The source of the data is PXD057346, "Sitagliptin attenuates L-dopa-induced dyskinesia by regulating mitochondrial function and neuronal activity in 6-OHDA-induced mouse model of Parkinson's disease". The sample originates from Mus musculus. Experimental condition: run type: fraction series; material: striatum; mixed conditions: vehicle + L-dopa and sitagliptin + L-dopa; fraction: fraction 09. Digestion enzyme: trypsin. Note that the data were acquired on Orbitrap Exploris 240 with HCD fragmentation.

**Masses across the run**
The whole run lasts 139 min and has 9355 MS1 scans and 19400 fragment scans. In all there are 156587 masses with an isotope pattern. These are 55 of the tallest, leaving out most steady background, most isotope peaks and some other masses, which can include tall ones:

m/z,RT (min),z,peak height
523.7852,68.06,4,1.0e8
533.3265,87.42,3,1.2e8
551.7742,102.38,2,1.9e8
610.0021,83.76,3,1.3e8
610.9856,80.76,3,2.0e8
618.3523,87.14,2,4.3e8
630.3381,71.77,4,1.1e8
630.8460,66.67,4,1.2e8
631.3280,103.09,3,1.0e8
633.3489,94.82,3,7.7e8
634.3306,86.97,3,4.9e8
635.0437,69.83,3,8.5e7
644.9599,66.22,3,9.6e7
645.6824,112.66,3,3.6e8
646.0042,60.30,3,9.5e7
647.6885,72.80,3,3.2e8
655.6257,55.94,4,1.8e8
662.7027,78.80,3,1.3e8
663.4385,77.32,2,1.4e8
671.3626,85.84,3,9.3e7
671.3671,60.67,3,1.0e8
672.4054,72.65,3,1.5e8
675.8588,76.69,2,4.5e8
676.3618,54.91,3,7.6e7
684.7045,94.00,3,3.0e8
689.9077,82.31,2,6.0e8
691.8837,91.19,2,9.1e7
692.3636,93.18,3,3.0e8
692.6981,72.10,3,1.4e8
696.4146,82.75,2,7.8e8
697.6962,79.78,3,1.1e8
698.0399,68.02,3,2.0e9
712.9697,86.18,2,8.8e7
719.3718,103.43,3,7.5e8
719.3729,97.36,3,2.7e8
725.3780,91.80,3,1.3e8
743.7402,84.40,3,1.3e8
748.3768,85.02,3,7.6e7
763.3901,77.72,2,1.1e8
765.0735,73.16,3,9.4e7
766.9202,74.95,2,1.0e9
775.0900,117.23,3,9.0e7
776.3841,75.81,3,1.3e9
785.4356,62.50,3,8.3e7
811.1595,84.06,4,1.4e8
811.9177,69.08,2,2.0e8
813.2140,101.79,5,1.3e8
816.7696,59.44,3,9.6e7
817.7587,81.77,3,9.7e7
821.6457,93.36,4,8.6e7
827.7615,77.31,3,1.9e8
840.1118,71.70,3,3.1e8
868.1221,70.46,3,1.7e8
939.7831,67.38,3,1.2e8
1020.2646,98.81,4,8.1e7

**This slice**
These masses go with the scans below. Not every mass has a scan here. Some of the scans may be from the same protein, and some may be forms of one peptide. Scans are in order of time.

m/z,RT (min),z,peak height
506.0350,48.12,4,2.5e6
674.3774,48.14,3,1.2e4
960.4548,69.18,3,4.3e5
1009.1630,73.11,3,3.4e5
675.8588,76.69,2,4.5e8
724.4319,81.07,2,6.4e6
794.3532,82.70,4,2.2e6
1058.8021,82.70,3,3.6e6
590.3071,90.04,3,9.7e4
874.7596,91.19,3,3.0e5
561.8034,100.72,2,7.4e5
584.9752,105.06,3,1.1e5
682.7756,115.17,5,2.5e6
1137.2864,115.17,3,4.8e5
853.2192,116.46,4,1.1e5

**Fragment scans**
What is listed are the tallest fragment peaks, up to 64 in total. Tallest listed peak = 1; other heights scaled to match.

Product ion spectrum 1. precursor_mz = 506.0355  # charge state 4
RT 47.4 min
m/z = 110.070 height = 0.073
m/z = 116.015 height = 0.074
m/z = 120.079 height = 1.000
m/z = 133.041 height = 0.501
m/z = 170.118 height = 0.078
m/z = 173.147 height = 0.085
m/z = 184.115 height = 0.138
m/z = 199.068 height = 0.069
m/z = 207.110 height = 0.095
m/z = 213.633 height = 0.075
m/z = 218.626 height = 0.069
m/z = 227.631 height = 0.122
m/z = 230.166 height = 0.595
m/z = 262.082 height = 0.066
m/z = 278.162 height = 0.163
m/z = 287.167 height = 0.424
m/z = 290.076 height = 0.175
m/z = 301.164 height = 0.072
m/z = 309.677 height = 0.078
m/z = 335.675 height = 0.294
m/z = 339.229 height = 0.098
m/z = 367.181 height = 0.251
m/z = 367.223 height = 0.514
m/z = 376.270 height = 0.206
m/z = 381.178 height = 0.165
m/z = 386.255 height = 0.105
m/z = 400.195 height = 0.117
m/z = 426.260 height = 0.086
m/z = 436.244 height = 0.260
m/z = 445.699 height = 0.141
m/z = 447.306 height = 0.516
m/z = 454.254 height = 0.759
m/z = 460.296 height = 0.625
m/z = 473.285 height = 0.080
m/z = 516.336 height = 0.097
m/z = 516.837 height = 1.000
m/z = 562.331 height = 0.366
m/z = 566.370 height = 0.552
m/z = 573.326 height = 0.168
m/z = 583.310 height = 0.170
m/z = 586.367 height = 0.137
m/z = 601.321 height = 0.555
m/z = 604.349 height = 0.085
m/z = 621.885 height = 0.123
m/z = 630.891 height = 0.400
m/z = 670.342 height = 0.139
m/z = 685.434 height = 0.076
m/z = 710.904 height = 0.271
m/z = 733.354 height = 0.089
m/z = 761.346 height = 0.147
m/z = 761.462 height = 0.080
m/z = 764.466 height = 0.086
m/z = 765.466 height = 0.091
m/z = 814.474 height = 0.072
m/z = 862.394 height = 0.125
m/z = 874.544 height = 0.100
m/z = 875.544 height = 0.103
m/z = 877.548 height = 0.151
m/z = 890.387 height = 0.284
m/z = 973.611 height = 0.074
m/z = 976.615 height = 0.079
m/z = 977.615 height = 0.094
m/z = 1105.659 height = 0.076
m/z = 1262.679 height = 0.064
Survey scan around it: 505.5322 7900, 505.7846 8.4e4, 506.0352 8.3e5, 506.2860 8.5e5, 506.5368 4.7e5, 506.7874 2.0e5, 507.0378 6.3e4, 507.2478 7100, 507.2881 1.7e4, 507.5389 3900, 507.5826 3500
Potential peptides:
1. [TMT6plex]-HSFC[Carbamidomethyl]EVLK[TMT6plex]DAK[TMT6plex] (confident, 99%)
Fragment ions: imm. H at 110.070, imm. F at 120.079, imm. C(cam) at 133.041, b1++ at 184.115, b2-H2O++ at 218.626, b2++ at 227.631, tag ion at 230.166, C[Carbamidomethyl]E-CO internal at 262.082, C[Carbamidomethyl]E internal at 290.076, b3++ at 301.164, a1 at 339.229, b1 at 367.223, y1 at 376.270, b4++ at 381.178, a2 at 426.260, b2-H2O at 436.244, b5++ at 445.699, y2 at 447.306, b2 at 454.254, y4++ at 460.296, K[TMT6plex]D internal at 473.285, y5++ at 516.837, y3 at 562.331, y6++ at 566.370, a3 at 573.326, b3-H2O at 583.310, LK[TMT6plex]D internal at 586.367, b3 at 601.321, y7-H2O++ at 621.885, y7++ at 630.891, VLK[TMT6plex]D internal at 685.434, y8++ at 710.904, a4 at 733.354, b4 at 761.346, a5 at 862.394, b5 at 890.387

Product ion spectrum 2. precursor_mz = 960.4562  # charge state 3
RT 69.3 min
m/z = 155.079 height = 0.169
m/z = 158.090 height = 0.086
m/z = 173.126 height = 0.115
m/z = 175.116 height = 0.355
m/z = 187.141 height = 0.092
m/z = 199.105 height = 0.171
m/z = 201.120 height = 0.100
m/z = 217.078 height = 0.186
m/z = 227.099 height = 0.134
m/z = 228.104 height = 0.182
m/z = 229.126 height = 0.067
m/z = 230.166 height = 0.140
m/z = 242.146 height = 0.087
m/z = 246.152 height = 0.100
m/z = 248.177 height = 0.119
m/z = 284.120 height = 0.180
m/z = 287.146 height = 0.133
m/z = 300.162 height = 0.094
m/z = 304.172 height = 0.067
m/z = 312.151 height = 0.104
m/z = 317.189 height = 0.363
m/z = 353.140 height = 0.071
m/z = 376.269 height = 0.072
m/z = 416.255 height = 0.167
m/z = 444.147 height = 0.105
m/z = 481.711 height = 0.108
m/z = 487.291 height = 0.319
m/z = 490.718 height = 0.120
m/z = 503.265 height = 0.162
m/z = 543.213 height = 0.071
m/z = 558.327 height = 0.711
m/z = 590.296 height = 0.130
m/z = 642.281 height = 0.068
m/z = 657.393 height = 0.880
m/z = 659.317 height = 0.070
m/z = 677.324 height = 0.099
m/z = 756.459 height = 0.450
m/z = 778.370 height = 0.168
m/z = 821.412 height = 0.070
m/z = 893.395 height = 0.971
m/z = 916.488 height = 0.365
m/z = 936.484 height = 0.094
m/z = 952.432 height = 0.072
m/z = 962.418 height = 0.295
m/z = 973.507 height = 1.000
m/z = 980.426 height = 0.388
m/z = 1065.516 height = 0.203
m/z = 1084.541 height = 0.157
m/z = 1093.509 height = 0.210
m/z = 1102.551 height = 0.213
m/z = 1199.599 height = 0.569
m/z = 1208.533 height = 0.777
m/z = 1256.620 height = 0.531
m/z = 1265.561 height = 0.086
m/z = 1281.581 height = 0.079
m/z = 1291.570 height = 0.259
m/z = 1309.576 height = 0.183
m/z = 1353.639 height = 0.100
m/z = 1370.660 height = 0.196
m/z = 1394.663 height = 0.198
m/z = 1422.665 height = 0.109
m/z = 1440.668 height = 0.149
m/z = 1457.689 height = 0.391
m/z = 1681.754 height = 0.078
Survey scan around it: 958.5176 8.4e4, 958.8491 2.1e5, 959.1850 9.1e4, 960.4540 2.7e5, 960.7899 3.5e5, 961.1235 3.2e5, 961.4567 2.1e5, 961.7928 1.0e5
Potential peptides:
1. FRGAASSTDSLDTLSNGPEGC[Carbamidomethyl]VVAAVAAR (confident, 99%)
Fragment ions: GP internal at 155.079, y1-NH3 at 158.090, SL-CO internal at 173.126, y1 at 175.116, PE-CO internal at 199.105, SL internal at 201.120, TD internal at 217.078, PE internal at 227.099, y2-NH3 at 229.126, VAA internal at 242.146, y2 at 246.152, GPE internal at 284.120, b2-NH3 at 287.146, y3-NH3 at 300.162, b2 at 304.172, y3 at 317.189, y4 at 416.255, PEGC[Carbamidomethyl] internal at 444.147, b10-H2O++ at 481.711, y5 at 487.291, b10++ at 490.718, b5 at 503.265, PEGC[Carbamidomethyl]V internal at 543.213, y6 at 558.327, b6 at 590.296, PEGC[Carbamidomethyl]VV internal at 642.281, y7 at 657.393, b7-H2O at 659.317, b7 at 677.324, y8 at 756.459, b8 at 778.370, b9 at 893.395, y9 at 916.488, a10 at 952.432, b10-H2O at 962.418, y10 at 973.507, b10 at 980.426, a11 at 1065.516, y11-H2O at 1084.541, b11 at 1093.509, y11 at 1102.551, y12 at 1199.599, b12 at 1208.533, y13 at 1256.620, a13 at 1281.581, b13-H2O at 1291.570, b13 at 1309.576, y14-NH3 at 1353.639, y14 at 1370.660, a14 at 1394.663, b14 at 1422.665, y15-NH3 at 1440.668, y15 at 1457.689

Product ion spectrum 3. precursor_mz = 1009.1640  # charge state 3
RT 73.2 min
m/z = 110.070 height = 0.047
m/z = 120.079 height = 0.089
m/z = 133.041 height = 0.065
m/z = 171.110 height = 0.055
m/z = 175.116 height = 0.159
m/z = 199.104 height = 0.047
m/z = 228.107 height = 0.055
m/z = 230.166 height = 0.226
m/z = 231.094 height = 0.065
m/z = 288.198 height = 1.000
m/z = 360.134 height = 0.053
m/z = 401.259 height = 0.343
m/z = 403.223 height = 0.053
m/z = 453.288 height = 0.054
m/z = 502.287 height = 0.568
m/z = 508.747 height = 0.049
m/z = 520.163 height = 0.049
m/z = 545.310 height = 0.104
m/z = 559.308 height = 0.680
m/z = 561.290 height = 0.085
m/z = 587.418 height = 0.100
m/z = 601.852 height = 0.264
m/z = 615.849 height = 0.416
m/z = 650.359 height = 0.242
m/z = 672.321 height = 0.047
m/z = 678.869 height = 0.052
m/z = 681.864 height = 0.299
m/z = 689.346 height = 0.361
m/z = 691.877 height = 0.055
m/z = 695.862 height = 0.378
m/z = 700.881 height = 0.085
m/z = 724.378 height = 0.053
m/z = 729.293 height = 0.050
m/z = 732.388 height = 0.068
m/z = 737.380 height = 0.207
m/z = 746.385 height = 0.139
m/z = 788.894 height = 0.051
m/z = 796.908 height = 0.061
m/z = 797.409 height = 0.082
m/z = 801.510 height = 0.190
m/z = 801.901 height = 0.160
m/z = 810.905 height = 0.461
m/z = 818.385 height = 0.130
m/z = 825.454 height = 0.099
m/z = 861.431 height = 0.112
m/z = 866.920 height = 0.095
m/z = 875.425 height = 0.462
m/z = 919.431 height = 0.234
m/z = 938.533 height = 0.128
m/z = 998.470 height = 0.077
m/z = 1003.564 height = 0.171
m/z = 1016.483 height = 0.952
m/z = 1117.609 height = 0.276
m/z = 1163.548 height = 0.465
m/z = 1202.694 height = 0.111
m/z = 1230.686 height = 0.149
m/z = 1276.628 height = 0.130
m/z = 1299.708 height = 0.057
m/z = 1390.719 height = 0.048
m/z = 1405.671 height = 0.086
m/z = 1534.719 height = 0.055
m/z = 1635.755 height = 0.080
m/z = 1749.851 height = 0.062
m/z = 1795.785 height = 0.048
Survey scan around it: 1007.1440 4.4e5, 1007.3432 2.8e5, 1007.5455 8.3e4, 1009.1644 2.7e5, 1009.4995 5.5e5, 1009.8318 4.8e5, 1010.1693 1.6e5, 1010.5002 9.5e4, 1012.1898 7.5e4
Potential peptides:
1. [TMT6plex]-K[TMT6plex]VDSDNLC[Carbamidomethyl]TEEIFPTEGAGTDLR (confident, 99%)
Fragment ions: imm. F at 120.079, imm. C(cam) at 133.041, PT-CO internal at 171.110, y1 at 175.116, PT internal at 199.104, tag ion at 230.166, TE internal at 231.094, y2 at 288.198, TEE internal at 360.134, b3++ at 401.259, y3 at 403.223, b5++ at 502.287, y10++ at 508.747, C[Carbamidomethyl]TEE internal at 520.163, b6++ at 559.308, y5 at 561.290, b1 at 587.418, b7++ at 615.849, y7-NH3 at 672.321, y7 at 689.346, b8++ at 695.862, b9-H2O++ at 737.380, b9++ at 746.385, b3 at 801.510, b10-H2O++ at 801.901, b10++ at 810.905, y8 at 818.385, b11-NH3++ at 866.920, b11++ at 875.425, y9 at 919.431, y10-H2O at 998.470, b5 at 1003.564, y10 at 1016.483, b6 at 1117.609, y11 at 1163.548, a7 at 1202.694, b7 at 1230.686, y12 at 1276.628, b8 at 1390.719, y13 at 1405.671, y14 at 1534.719, y15 at 1635.755, b11 at 1749.851, y16 at 1795.785

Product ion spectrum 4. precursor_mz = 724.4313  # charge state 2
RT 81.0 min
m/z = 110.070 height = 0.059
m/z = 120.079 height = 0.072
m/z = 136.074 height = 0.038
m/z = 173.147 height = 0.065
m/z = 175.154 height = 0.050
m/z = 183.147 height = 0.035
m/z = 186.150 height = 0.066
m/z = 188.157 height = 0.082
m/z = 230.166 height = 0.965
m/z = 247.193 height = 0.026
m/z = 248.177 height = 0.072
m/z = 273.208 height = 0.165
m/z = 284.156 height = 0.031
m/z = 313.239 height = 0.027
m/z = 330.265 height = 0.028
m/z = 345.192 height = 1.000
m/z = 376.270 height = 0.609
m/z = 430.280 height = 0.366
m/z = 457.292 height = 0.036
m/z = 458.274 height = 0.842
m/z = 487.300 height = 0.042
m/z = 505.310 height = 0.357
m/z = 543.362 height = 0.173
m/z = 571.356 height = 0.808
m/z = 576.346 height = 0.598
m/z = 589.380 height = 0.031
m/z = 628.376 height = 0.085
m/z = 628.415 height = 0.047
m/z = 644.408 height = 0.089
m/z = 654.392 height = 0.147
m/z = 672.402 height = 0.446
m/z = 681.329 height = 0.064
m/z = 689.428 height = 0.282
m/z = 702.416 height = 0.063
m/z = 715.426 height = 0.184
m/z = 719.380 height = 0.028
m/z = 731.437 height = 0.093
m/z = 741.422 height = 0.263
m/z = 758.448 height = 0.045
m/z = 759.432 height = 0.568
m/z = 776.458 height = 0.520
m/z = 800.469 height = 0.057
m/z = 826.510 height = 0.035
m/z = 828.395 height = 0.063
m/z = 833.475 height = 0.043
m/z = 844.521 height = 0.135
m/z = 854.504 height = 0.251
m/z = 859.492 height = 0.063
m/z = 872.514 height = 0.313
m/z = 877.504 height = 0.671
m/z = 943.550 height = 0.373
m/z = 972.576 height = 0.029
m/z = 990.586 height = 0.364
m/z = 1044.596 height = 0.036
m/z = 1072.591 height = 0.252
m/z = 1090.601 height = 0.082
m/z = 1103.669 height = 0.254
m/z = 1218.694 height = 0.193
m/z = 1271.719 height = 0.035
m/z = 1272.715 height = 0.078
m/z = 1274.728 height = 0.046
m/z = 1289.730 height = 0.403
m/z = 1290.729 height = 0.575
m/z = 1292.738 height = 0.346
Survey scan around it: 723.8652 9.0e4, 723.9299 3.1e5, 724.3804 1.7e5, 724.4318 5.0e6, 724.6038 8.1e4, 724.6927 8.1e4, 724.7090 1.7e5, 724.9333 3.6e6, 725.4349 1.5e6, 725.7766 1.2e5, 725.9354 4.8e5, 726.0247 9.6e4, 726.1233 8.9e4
Potential peptides:
1. [TMT6plex]-DLLTSLAEK[TMT6plex] (confident, 99%)
Fragment ions: tag ion at 230.166, b1 at 345.192, y1 at 376.270, a2 at 430.280, b2 at 458.274, y2-H2O at 487.300, y2 at 505.310, a3 at 543.362, b3 at 571.356, y3 at 576.346, a4 at 644.408, b4-H2O at 654.392, b4 at 672.402, y4 at 689.428, parent-H2O++ at 715.426, a5 at 731.437, b5-H2O at 741.422, y5-H2O at 758.448, b5 at 759.432, y5 at 776.458, a6 at 844.521, b6-H2O at 854.504, y6-H2O at 859.492, b6 at 872.514, y6 at 877.504, b7 at 943.550, y7-H2O at 972.576, y7 at 990.586, a8 at 1044.596, b8 at 1072.591, y8 at 1103.669

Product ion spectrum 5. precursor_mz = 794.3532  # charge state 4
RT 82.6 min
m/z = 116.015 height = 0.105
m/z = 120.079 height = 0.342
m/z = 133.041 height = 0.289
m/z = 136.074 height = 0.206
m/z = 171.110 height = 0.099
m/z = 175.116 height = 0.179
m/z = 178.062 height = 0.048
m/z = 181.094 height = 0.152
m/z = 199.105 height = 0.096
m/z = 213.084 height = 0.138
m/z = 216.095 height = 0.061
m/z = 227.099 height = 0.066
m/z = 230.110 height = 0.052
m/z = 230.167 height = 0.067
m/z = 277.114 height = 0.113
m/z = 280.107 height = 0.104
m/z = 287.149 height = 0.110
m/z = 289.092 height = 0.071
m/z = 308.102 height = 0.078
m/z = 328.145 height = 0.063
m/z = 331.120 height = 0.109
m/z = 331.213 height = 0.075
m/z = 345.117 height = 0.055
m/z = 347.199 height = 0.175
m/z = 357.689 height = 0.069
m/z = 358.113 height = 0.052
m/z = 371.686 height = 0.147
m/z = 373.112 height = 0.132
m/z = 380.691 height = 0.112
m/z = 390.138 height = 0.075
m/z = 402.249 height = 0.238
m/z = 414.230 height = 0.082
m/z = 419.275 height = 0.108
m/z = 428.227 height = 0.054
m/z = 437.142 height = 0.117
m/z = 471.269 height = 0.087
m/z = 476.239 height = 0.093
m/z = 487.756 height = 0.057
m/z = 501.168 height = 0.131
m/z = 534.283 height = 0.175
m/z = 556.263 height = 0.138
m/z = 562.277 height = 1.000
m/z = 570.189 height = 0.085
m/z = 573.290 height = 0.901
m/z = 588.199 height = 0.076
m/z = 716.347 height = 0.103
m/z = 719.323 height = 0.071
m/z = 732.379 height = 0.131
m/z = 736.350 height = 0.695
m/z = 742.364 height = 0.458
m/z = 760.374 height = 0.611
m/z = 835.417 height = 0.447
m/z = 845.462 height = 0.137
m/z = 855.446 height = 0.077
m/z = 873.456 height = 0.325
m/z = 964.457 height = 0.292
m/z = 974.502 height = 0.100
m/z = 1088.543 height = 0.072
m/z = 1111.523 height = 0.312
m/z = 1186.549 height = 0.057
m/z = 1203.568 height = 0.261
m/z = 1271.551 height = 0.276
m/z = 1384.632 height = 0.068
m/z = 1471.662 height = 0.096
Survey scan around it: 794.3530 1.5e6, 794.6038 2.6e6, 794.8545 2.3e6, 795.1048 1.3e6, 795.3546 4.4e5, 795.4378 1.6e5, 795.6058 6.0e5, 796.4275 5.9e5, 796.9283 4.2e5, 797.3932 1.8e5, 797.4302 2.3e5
Potential peptides:
1. [TMT6plex]-TAC[Carbamidomethyl]PTITNDPDC[Carbamidomethyl]QSLC[Carbamidomethyl]FEVYPETAR (confident, 99%)
Fragment ions: imm. F at 120.079, imm. C(cam) at 133.041, imm. Y at 136.074, PT-CO internal at 171.110, y1 at 175.116, PT-H2O internal at 181.094, PT internal at 199.105, DP internal at 213.084, TN internal at 216.095, PE internal at 227.099, y4-NH3++ at 230.110, tag ion at 230.167, FE internal at 277.114, C[Carbamidomethyl]F-CO internal at 280.107, y5++ at 287.149, C[Carbamidomethyl]Q internal at 289.092, C[Carbamidomethyl]F internal at 308.102, PET internal at 328.145, TND internal at 331.120, b1 at 331.213, y3 at 347.199, PDC[Carbamidomethyl] internal at 373.112, b2 at 402.249, C[Carbamidomethyl]FE internal at 437.142, y4 at 476.239, PDC[Carbamidomethyl]Q internal at 501.168, a3 at 534.283, y9++ at 556.263, b3 at 562.277, y5 at 573.290, PDC[Carbamidomethyl]QS internal at 588.199, y6-NH3 at 719.323, a5 at 732.379, y6 at 736.350, b5-H2O at 742.364, b5 at 760.374, y7 at 835.417, a6 at 845.462, b6-H2O at 855.446, b6 at 873.456, y8 at 964.457, b7 at 974.502, b8 at 1088.543, y9 at 1111.523, b9-NH3 at 1186.549, b9 at 1203.568, y10 at 1271.551, y11 at 1384.632, y12 at 1471.662

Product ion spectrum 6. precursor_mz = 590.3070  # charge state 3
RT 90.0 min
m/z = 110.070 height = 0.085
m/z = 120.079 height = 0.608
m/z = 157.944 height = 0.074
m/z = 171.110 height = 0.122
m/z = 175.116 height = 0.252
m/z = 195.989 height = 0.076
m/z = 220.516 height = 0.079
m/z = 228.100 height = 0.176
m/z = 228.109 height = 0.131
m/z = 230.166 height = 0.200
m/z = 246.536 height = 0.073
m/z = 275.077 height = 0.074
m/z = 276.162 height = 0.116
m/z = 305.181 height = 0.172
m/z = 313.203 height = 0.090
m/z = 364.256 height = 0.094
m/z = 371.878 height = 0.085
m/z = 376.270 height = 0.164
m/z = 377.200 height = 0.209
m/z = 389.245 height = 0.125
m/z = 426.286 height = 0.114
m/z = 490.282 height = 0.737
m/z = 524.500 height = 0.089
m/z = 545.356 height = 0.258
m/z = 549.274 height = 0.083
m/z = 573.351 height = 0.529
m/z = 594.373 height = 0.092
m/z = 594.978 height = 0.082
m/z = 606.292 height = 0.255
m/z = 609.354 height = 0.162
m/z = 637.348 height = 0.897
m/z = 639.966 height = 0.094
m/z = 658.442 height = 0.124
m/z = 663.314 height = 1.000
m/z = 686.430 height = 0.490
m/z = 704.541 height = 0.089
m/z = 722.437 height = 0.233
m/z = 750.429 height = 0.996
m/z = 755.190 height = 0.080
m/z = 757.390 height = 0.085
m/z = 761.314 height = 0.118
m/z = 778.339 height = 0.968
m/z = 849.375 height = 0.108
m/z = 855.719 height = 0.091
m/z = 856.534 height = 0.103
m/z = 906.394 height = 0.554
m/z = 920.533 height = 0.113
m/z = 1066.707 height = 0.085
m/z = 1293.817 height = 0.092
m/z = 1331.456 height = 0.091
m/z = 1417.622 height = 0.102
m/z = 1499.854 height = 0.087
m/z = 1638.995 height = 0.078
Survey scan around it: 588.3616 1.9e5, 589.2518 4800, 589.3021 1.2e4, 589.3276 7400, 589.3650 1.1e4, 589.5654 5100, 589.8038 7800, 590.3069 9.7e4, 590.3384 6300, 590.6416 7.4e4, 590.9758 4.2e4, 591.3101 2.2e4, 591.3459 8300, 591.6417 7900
Potential peptides:
1. [TMT6plex]-M[Oxidation]LFLLGADGGC[Carbamidomethyl]ITR (confident, 99%)
Fragment ions: imm. F at 120.079, LG internal at 171.110, y1 at 175.116, tag ion at 230.166, GGC[Carbamidomethyl] internal at 275.077, y2 at 276.162, b1 at 377.200, y3 at 389.245, b2-CH4SO at 426.286, b2 at 490.282, y4 at 549.274, b3-CH4SO at 573.351, y5 at 606.292, a3 at 609.354, b3 at 637.348, y6 at 663.314, b4-CH4SO at 686.430, a4 at 722.437, b4 at 750.429, y7-NH3 at 761.314, y7 at 778.339, y8 at 849.375, b6-CH4SO at 856.534, y9 at 906.394, b6 at 920.533

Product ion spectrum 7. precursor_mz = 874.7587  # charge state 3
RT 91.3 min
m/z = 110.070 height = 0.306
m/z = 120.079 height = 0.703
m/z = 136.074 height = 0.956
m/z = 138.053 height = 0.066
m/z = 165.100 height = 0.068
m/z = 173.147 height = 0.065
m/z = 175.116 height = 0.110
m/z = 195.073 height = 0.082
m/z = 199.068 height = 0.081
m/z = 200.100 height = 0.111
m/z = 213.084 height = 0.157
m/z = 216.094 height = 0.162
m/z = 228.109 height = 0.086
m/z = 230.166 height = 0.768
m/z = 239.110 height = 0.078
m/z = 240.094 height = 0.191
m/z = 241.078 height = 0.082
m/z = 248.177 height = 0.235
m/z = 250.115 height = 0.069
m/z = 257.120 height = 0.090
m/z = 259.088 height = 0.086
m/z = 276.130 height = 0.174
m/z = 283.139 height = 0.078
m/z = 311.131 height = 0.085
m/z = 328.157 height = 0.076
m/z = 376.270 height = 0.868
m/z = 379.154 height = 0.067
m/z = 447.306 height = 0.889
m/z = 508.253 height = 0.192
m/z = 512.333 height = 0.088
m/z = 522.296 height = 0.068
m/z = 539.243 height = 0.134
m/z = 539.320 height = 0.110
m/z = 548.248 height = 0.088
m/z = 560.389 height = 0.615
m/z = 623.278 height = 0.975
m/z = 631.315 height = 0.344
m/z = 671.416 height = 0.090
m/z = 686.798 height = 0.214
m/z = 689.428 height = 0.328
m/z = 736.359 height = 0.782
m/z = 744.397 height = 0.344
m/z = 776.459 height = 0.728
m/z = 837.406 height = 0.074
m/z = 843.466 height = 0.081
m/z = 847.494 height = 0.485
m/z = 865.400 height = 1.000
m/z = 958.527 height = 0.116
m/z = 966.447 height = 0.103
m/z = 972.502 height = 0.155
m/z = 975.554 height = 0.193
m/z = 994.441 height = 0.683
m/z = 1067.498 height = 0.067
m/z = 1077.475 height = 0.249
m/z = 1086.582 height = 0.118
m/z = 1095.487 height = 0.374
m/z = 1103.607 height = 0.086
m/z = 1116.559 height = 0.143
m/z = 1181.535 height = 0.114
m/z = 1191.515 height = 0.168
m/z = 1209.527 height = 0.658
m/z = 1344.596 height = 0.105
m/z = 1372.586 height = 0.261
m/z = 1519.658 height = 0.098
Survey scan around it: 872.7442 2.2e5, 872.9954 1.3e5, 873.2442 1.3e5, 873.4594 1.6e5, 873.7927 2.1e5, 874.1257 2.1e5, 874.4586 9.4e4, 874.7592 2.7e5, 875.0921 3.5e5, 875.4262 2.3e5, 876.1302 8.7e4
Potential peptides:
1. [TMT6plex]-YDDIEETNYFQQASELAK[TMT6plex] (confident, 99%)
Fragment ions: imm. F at 120.079, imm. Y at 136.074, QA internal at 200.100, TN internal at 216.094, tag ion at 230.166, EE-H2O internal at 241.078, QQ internal at 257.120, EE internal at 259.088, FQ internal at 276.130, QQA internal at 328.157, y1 at 376.270, TNY internal at 379.154, y2 at 447.306, b2 at 508.253, y3 at 560.389, b3 at 623.278, y4-H2O at 671.416, y4 at 689.428, b4 at 736.359, y5 at 776.459, a5 at 837.406, y6 at 847.494, b5 at 865.400, y7-NH3 at 958.527, a6 at 966.447, y7 at 975.554, b6 at 994.441, a7 at 1067.498, b7-H2O at 1077.475, y8-NH3 at 1086.582, b7 at 1095.487, y8 at 1103.607, a8 at 1181.535, b8-H2O at 1191.515, b8 at 1209.527, a9 at 1344.596, b9 at 1372.586, b10 at 1519.658

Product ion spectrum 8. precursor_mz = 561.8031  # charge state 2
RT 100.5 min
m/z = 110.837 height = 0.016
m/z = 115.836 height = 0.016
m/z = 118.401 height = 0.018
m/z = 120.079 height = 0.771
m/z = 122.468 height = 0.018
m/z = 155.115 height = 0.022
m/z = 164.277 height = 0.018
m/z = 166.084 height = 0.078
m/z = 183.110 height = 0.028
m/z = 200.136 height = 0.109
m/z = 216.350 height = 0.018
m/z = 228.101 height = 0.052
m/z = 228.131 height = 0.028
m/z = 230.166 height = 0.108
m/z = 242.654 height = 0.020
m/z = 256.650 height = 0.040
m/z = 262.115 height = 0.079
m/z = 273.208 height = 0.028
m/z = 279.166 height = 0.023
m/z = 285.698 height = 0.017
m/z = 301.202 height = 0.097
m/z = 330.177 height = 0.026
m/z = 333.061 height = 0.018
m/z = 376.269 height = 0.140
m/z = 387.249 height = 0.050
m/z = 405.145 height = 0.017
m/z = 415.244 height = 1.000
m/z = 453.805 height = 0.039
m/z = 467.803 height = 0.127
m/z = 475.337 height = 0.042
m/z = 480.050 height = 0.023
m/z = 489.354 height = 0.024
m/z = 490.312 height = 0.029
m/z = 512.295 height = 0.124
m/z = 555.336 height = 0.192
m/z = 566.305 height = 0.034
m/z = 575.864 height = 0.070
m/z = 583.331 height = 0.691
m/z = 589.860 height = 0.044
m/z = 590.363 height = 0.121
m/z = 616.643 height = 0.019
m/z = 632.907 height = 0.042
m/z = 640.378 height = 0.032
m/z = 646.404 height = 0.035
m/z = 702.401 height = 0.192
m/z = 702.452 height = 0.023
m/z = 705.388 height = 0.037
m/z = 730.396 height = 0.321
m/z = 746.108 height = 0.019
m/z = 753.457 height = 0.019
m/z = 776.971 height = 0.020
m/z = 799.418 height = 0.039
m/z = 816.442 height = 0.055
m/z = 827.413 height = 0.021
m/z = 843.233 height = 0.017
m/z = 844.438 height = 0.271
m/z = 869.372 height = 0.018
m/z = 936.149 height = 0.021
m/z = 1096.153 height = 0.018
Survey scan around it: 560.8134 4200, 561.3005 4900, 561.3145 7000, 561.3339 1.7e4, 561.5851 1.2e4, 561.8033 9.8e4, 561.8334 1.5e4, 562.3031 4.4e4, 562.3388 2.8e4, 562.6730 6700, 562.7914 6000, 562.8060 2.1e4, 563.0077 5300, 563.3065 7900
Potential peptides: unknown

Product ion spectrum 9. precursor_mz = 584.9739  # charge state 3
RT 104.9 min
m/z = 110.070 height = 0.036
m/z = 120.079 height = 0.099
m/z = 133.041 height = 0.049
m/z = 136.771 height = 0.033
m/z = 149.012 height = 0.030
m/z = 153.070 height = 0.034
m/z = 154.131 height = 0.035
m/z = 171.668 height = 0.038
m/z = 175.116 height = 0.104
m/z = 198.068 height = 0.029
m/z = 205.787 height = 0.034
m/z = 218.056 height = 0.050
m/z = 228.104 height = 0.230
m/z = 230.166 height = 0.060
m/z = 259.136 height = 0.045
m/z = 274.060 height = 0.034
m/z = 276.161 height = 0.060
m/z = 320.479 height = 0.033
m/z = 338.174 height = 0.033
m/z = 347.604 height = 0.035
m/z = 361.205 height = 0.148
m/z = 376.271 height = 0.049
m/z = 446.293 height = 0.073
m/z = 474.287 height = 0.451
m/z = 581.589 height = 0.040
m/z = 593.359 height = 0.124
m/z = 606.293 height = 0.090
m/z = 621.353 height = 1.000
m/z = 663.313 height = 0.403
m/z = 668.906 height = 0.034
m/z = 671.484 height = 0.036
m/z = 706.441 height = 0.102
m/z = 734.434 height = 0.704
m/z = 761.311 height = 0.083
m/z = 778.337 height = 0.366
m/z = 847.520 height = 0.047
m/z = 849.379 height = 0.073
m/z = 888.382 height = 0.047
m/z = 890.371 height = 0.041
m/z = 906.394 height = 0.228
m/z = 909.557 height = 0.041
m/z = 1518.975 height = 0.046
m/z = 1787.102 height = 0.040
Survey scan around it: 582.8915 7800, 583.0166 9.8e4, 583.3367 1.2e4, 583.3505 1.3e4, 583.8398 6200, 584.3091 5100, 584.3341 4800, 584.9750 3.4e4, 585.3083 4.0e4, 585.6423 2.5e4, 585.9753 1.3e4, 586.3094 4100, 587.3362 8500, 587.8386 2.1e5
Against scan 6, the neutral mass is about 16.00 Da lighter. The peaks in common include that scan's y1, y2, y5, y6, y7, y8 and y9. Moved by the same mass: scan 6's b1 to 361.205, b2 to 474.287, b3 to 621.353, b4 to 734.434.
Potential peptides:
1. [TMT6plex]-MLFLLGADGGC[Carbamidomethyl]ITR (confident, 99%)
Fragment ions: imm. F at 120.079, imm. C(cam) at 133.041, y1 at 175.116, GC[Carbamidomethyl] internal at 218.056, tag ion at 230.166, y2-NH3 at 259.136, y2 at 276.161, b1 at 361.205, a2 at 446.293, b2 at 474.287, a3 at 593.359, y5 at 606.293, b3 at 621.353, y6 at 663.313, a4 at 706.441, b4 at 734.434, y7-NH3 at 761.311, y7 at 778.337, b5 at 847.520, y8 at 849.379, y9-H2O at 888.382, y9 at 906.394

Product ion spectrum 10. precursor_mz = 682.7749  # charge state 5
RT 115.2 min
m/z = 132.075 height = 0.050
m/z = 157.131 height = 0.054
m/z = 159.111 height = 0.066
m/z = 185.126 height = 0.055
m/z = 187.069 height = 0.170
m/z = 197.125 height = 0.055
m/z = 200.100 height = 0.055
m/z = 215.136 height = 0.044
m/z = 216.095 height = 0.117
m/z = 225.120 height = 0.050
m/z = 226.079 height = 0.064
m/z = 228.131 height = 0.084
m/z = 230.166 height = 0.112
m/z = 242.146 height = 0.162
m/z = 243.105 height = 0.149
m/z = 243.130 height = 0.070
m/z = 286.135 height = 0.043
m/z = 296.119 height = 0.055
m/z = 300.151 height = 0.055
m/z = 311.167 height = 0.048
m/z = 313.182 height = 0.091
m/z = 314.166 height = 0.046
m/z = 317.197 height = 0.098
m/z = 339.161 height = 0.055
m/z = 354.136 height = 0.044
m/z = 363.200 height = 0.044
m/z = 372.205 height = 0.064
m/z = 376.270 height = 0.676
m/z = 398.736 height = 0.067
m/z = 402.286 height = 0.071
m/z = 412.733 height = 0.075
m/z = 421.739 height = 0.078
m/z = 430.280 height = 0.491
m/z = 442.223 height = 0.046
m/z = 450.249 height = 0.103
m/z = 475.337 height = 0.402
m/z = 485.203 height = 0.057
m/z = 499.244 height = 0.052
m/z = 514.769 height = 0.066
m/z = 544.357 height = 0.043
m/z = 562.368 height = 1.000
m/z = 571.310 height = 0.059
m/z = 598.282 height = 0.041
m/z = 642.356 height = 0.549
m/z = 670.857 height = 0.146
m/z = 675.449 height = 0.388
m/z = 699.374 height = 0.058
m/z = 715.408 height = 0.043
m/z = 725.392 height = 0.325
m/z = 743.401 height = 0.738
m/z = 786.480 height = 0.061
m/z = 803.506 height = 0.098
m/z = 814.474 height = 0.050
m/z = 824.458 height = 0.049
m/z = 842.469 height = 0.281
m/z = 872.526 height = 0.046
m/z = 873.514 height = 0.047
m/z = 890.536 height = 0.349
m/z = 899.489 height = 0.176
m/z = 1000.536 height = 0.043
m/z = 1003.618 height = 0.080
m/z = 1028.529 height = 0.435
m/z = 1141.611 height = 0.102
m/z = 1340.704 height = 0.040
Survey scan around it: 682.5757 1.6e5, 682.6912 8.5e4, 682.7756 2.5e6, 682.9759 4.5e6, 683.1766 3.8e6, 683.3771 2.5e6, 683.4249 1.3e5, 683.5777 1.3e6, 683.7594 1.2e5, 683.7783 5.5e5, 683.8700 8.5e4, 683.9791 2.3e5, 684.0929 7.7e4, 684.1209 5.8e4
Potential peptides:
1. [TMT6plex]-SIPDTVGELQAIELNLNQNQISQLSVK[TMT6plex] (confident, 99%)
Fragment ions: AI-CO internal at 157.131, AI internal at 185.126, GE internal at 187.069, QA internal at 200.100, EL-CO internal at 215.136, SQ internal at 216.095, EL-H2O internal at 225.120, LN internal at 228.131, tag ion at 230.166, LQ internal at 242.146, NQ internal at 243.105, EL internal at 243.130, VGE internal at 286.135, GEL internal at 300.151, LQA internal at 313.182, AIE internal at 314.166, b1 at 317.197, y1 at 376.270, a2 at 402.286, b2 at 430.280, ELQA internal at 442.223, y2 at 475.337, NQNQ internal at 485.203, y3-H2O at 544.357, y3 at 562.368, b4 at 642.356, y4 at 675.449, a5 at 715.408, b5-H2O at 725.392, b5 at 743.401, y5-NH3 at 786.480, y5 at 803.506, a6 at 814.474, b6-H2O at 824.458, b6 at 842.469, y6-H2O at 872.526, y6-NH3 at 873.514, y6 at 890.536, b7 at 899.489, a8 at 1000.536, y7 at 1003.618, b8 at 1028.529, b9 at 1141.611, b11 at 1340.704

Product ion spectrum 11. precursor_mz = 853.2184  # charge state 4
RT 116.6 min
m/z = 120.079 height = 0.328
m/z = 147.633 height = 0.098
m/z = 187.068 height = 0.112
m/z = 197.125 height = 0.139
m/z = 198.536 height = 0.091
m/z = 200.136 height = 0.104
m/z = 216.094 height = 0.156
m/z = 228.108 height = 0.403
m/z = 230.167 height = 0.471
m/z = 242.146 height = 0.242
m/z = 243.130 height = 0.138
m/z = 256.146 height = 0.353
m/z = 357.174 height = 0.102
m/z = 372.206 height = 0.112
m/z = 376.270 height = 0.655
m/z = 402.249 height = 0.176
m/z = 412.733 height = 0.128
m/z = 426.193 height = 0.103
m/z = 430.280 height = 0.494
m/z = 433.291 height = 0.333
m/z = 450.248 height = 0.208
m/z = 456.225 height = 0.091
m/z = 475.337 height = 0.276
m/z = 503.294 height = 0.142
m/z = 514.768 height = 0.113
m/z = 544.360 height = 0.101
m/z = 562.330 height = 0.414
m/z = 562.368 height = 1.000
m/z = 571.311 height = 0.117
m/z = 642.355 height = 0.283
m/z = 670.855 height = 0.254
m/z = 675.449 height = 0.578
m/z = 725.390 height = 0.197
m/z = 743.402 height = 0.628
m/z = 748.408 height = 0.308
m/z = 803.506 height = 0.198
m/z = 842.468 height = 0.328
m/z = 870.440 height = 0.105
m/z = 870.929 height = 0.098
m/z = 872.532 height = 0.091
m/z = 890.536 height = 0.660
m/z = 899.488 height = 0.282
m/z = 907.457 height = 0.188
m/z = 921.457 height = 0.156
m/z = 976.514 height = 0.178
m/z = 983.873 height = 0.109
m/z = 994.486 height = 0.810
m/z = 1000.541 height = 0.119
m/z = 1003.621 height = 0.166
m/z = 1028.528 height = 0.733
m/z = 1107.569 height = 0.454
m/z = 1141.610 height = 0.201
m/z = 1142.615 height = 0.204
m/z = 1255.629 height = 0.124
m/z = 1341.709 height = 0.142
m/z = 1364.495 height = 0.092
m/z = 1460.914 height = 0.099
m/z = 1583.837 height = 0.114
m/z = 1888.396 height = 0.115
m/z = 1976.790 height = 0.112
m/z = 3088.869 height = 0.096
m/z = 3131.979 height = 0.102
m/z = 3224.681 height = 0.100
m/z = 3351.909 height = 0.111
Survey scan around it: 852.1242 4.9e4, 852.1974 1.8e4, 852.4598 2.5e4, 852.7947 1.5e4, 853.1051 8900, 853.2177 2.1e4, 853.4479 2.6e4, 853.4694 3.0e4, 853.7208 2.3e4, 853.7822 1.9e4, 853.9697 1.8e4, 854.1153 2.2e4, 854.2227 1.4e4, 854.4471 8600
Same neutral mass as scan 10, in a different charge state. Shared peaks include that scan's b9, y1, y2, y3, y4, y5, y6 and y7.
Potential peptides:
1. [TMT6plex]-SIPDTVGELQAIELNLNQNQISQLSVK[TMT6plex] (confident, 99%)
Fragment ions: GE internal at 187.068, SQ internal at 216.094, tag ion at 230.167, LQ internal at 242.146, EL internal at 243.130, ELN internal at 357.174, y1 at 376.270, b2 at 430.280, y2 at 475.337, y3-H2O at 544.360, y3 at 562.368, b4 at 642.355, y4 at 675.449, b5-H2O at 725.390, b5 at 743.402, y5 at 803.506, b6 at 842.468, y6-H2O at 872.532, y6 at 890.536, b7 at 899.488, a8 at 1000.541, y7 at 1003.621, b8 at 1028.528, b9 at 1141.610, b9 isotope at 1142.615

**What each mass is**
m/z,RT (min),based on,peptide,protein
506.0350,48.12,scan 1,[TMT6plex]-HSFC[Carbamidomethyl]EVLK[TMT6plex]DAK[TMT6plex],Ndufs1
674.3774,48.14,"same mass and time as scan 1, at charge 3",[TMT6plex]-HSFC[Carbamidomethyl]EVLK[TMT6plex]DAK[TMT6plex],Ndufs1
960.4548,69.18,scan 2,FRGAASSTDSLDTLSNGPEGC[Carbamidomethyl]VVAAVAAR,Nefh
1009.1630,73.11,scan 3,[TMT6plex]-K[TMT6plex]VDSDNLC[Carbamidomethyl]TEEIFPTEGAGTDLR,Ndufs1
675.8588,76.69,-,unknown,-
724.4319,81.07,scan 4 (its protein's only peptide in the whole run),[TMT6plex]-DLLTSLAEK[TMT6plex],Rgs20 (rests on one peptide)
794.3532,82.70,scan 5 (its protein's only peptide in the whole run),[TMT6plex]-TAC[Carbamidomethyl]PTITNDPDC[Carbamidomethyl]QSLC[Carbamidomethyl]FEVYPETAR,Slc24a2 (or a close relative) (rests on one peptide)
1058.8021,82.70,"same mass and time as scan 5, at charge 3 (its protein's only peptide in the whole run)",[TMT6plex]-TAC[Carbamidomethyl]PTITNDPDC[Carbamidomethyl]QSLC[Carbamidomethyl]FEVYPETAR,Slc24a2 (or a close relative) (rests on one peptide)
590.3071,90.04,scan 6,[TMT6plex]-M[Oxidation]LFLLGADGGC[Carbamidomethyl]ITR,Ndufs1
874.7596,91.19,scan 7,[TMT6plex]-YDDIEETNYFQQASELAK[TMT6plex],Ndufs1
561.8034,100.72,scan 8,unknown,-
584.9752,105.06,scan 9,[TMT6plex]-MLFLLGADGGC[Carbamidomethyl]ITR,Ndufs1
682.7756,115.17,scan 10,[TMT6plex]-SIPDTVGELQAIELNLNQNQISQLSVK[TMT6plex],Lrrc57
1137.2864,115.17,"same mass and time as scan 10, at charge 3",[TMT6plex]-SIPDTVGELQAIELNLNQNQISQLSVK[TMT6plex],Lrrc57
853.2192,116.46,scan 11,[TMT6plex]-SIPDTVGELQAIELNLNQNQISQLSVK[TMT6plex],Lrrc57

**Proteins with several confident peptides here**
- Scans 1, 3, 6, 7 and 9: 4 peptides of NADH-ubiquinone oxidoreductase 75 kDa subunit, mitochondrial (Ndufs1, Q91VD9). These scans cover residues 360-382, 460-470, 544-557 and 656-673 of its 727 residues.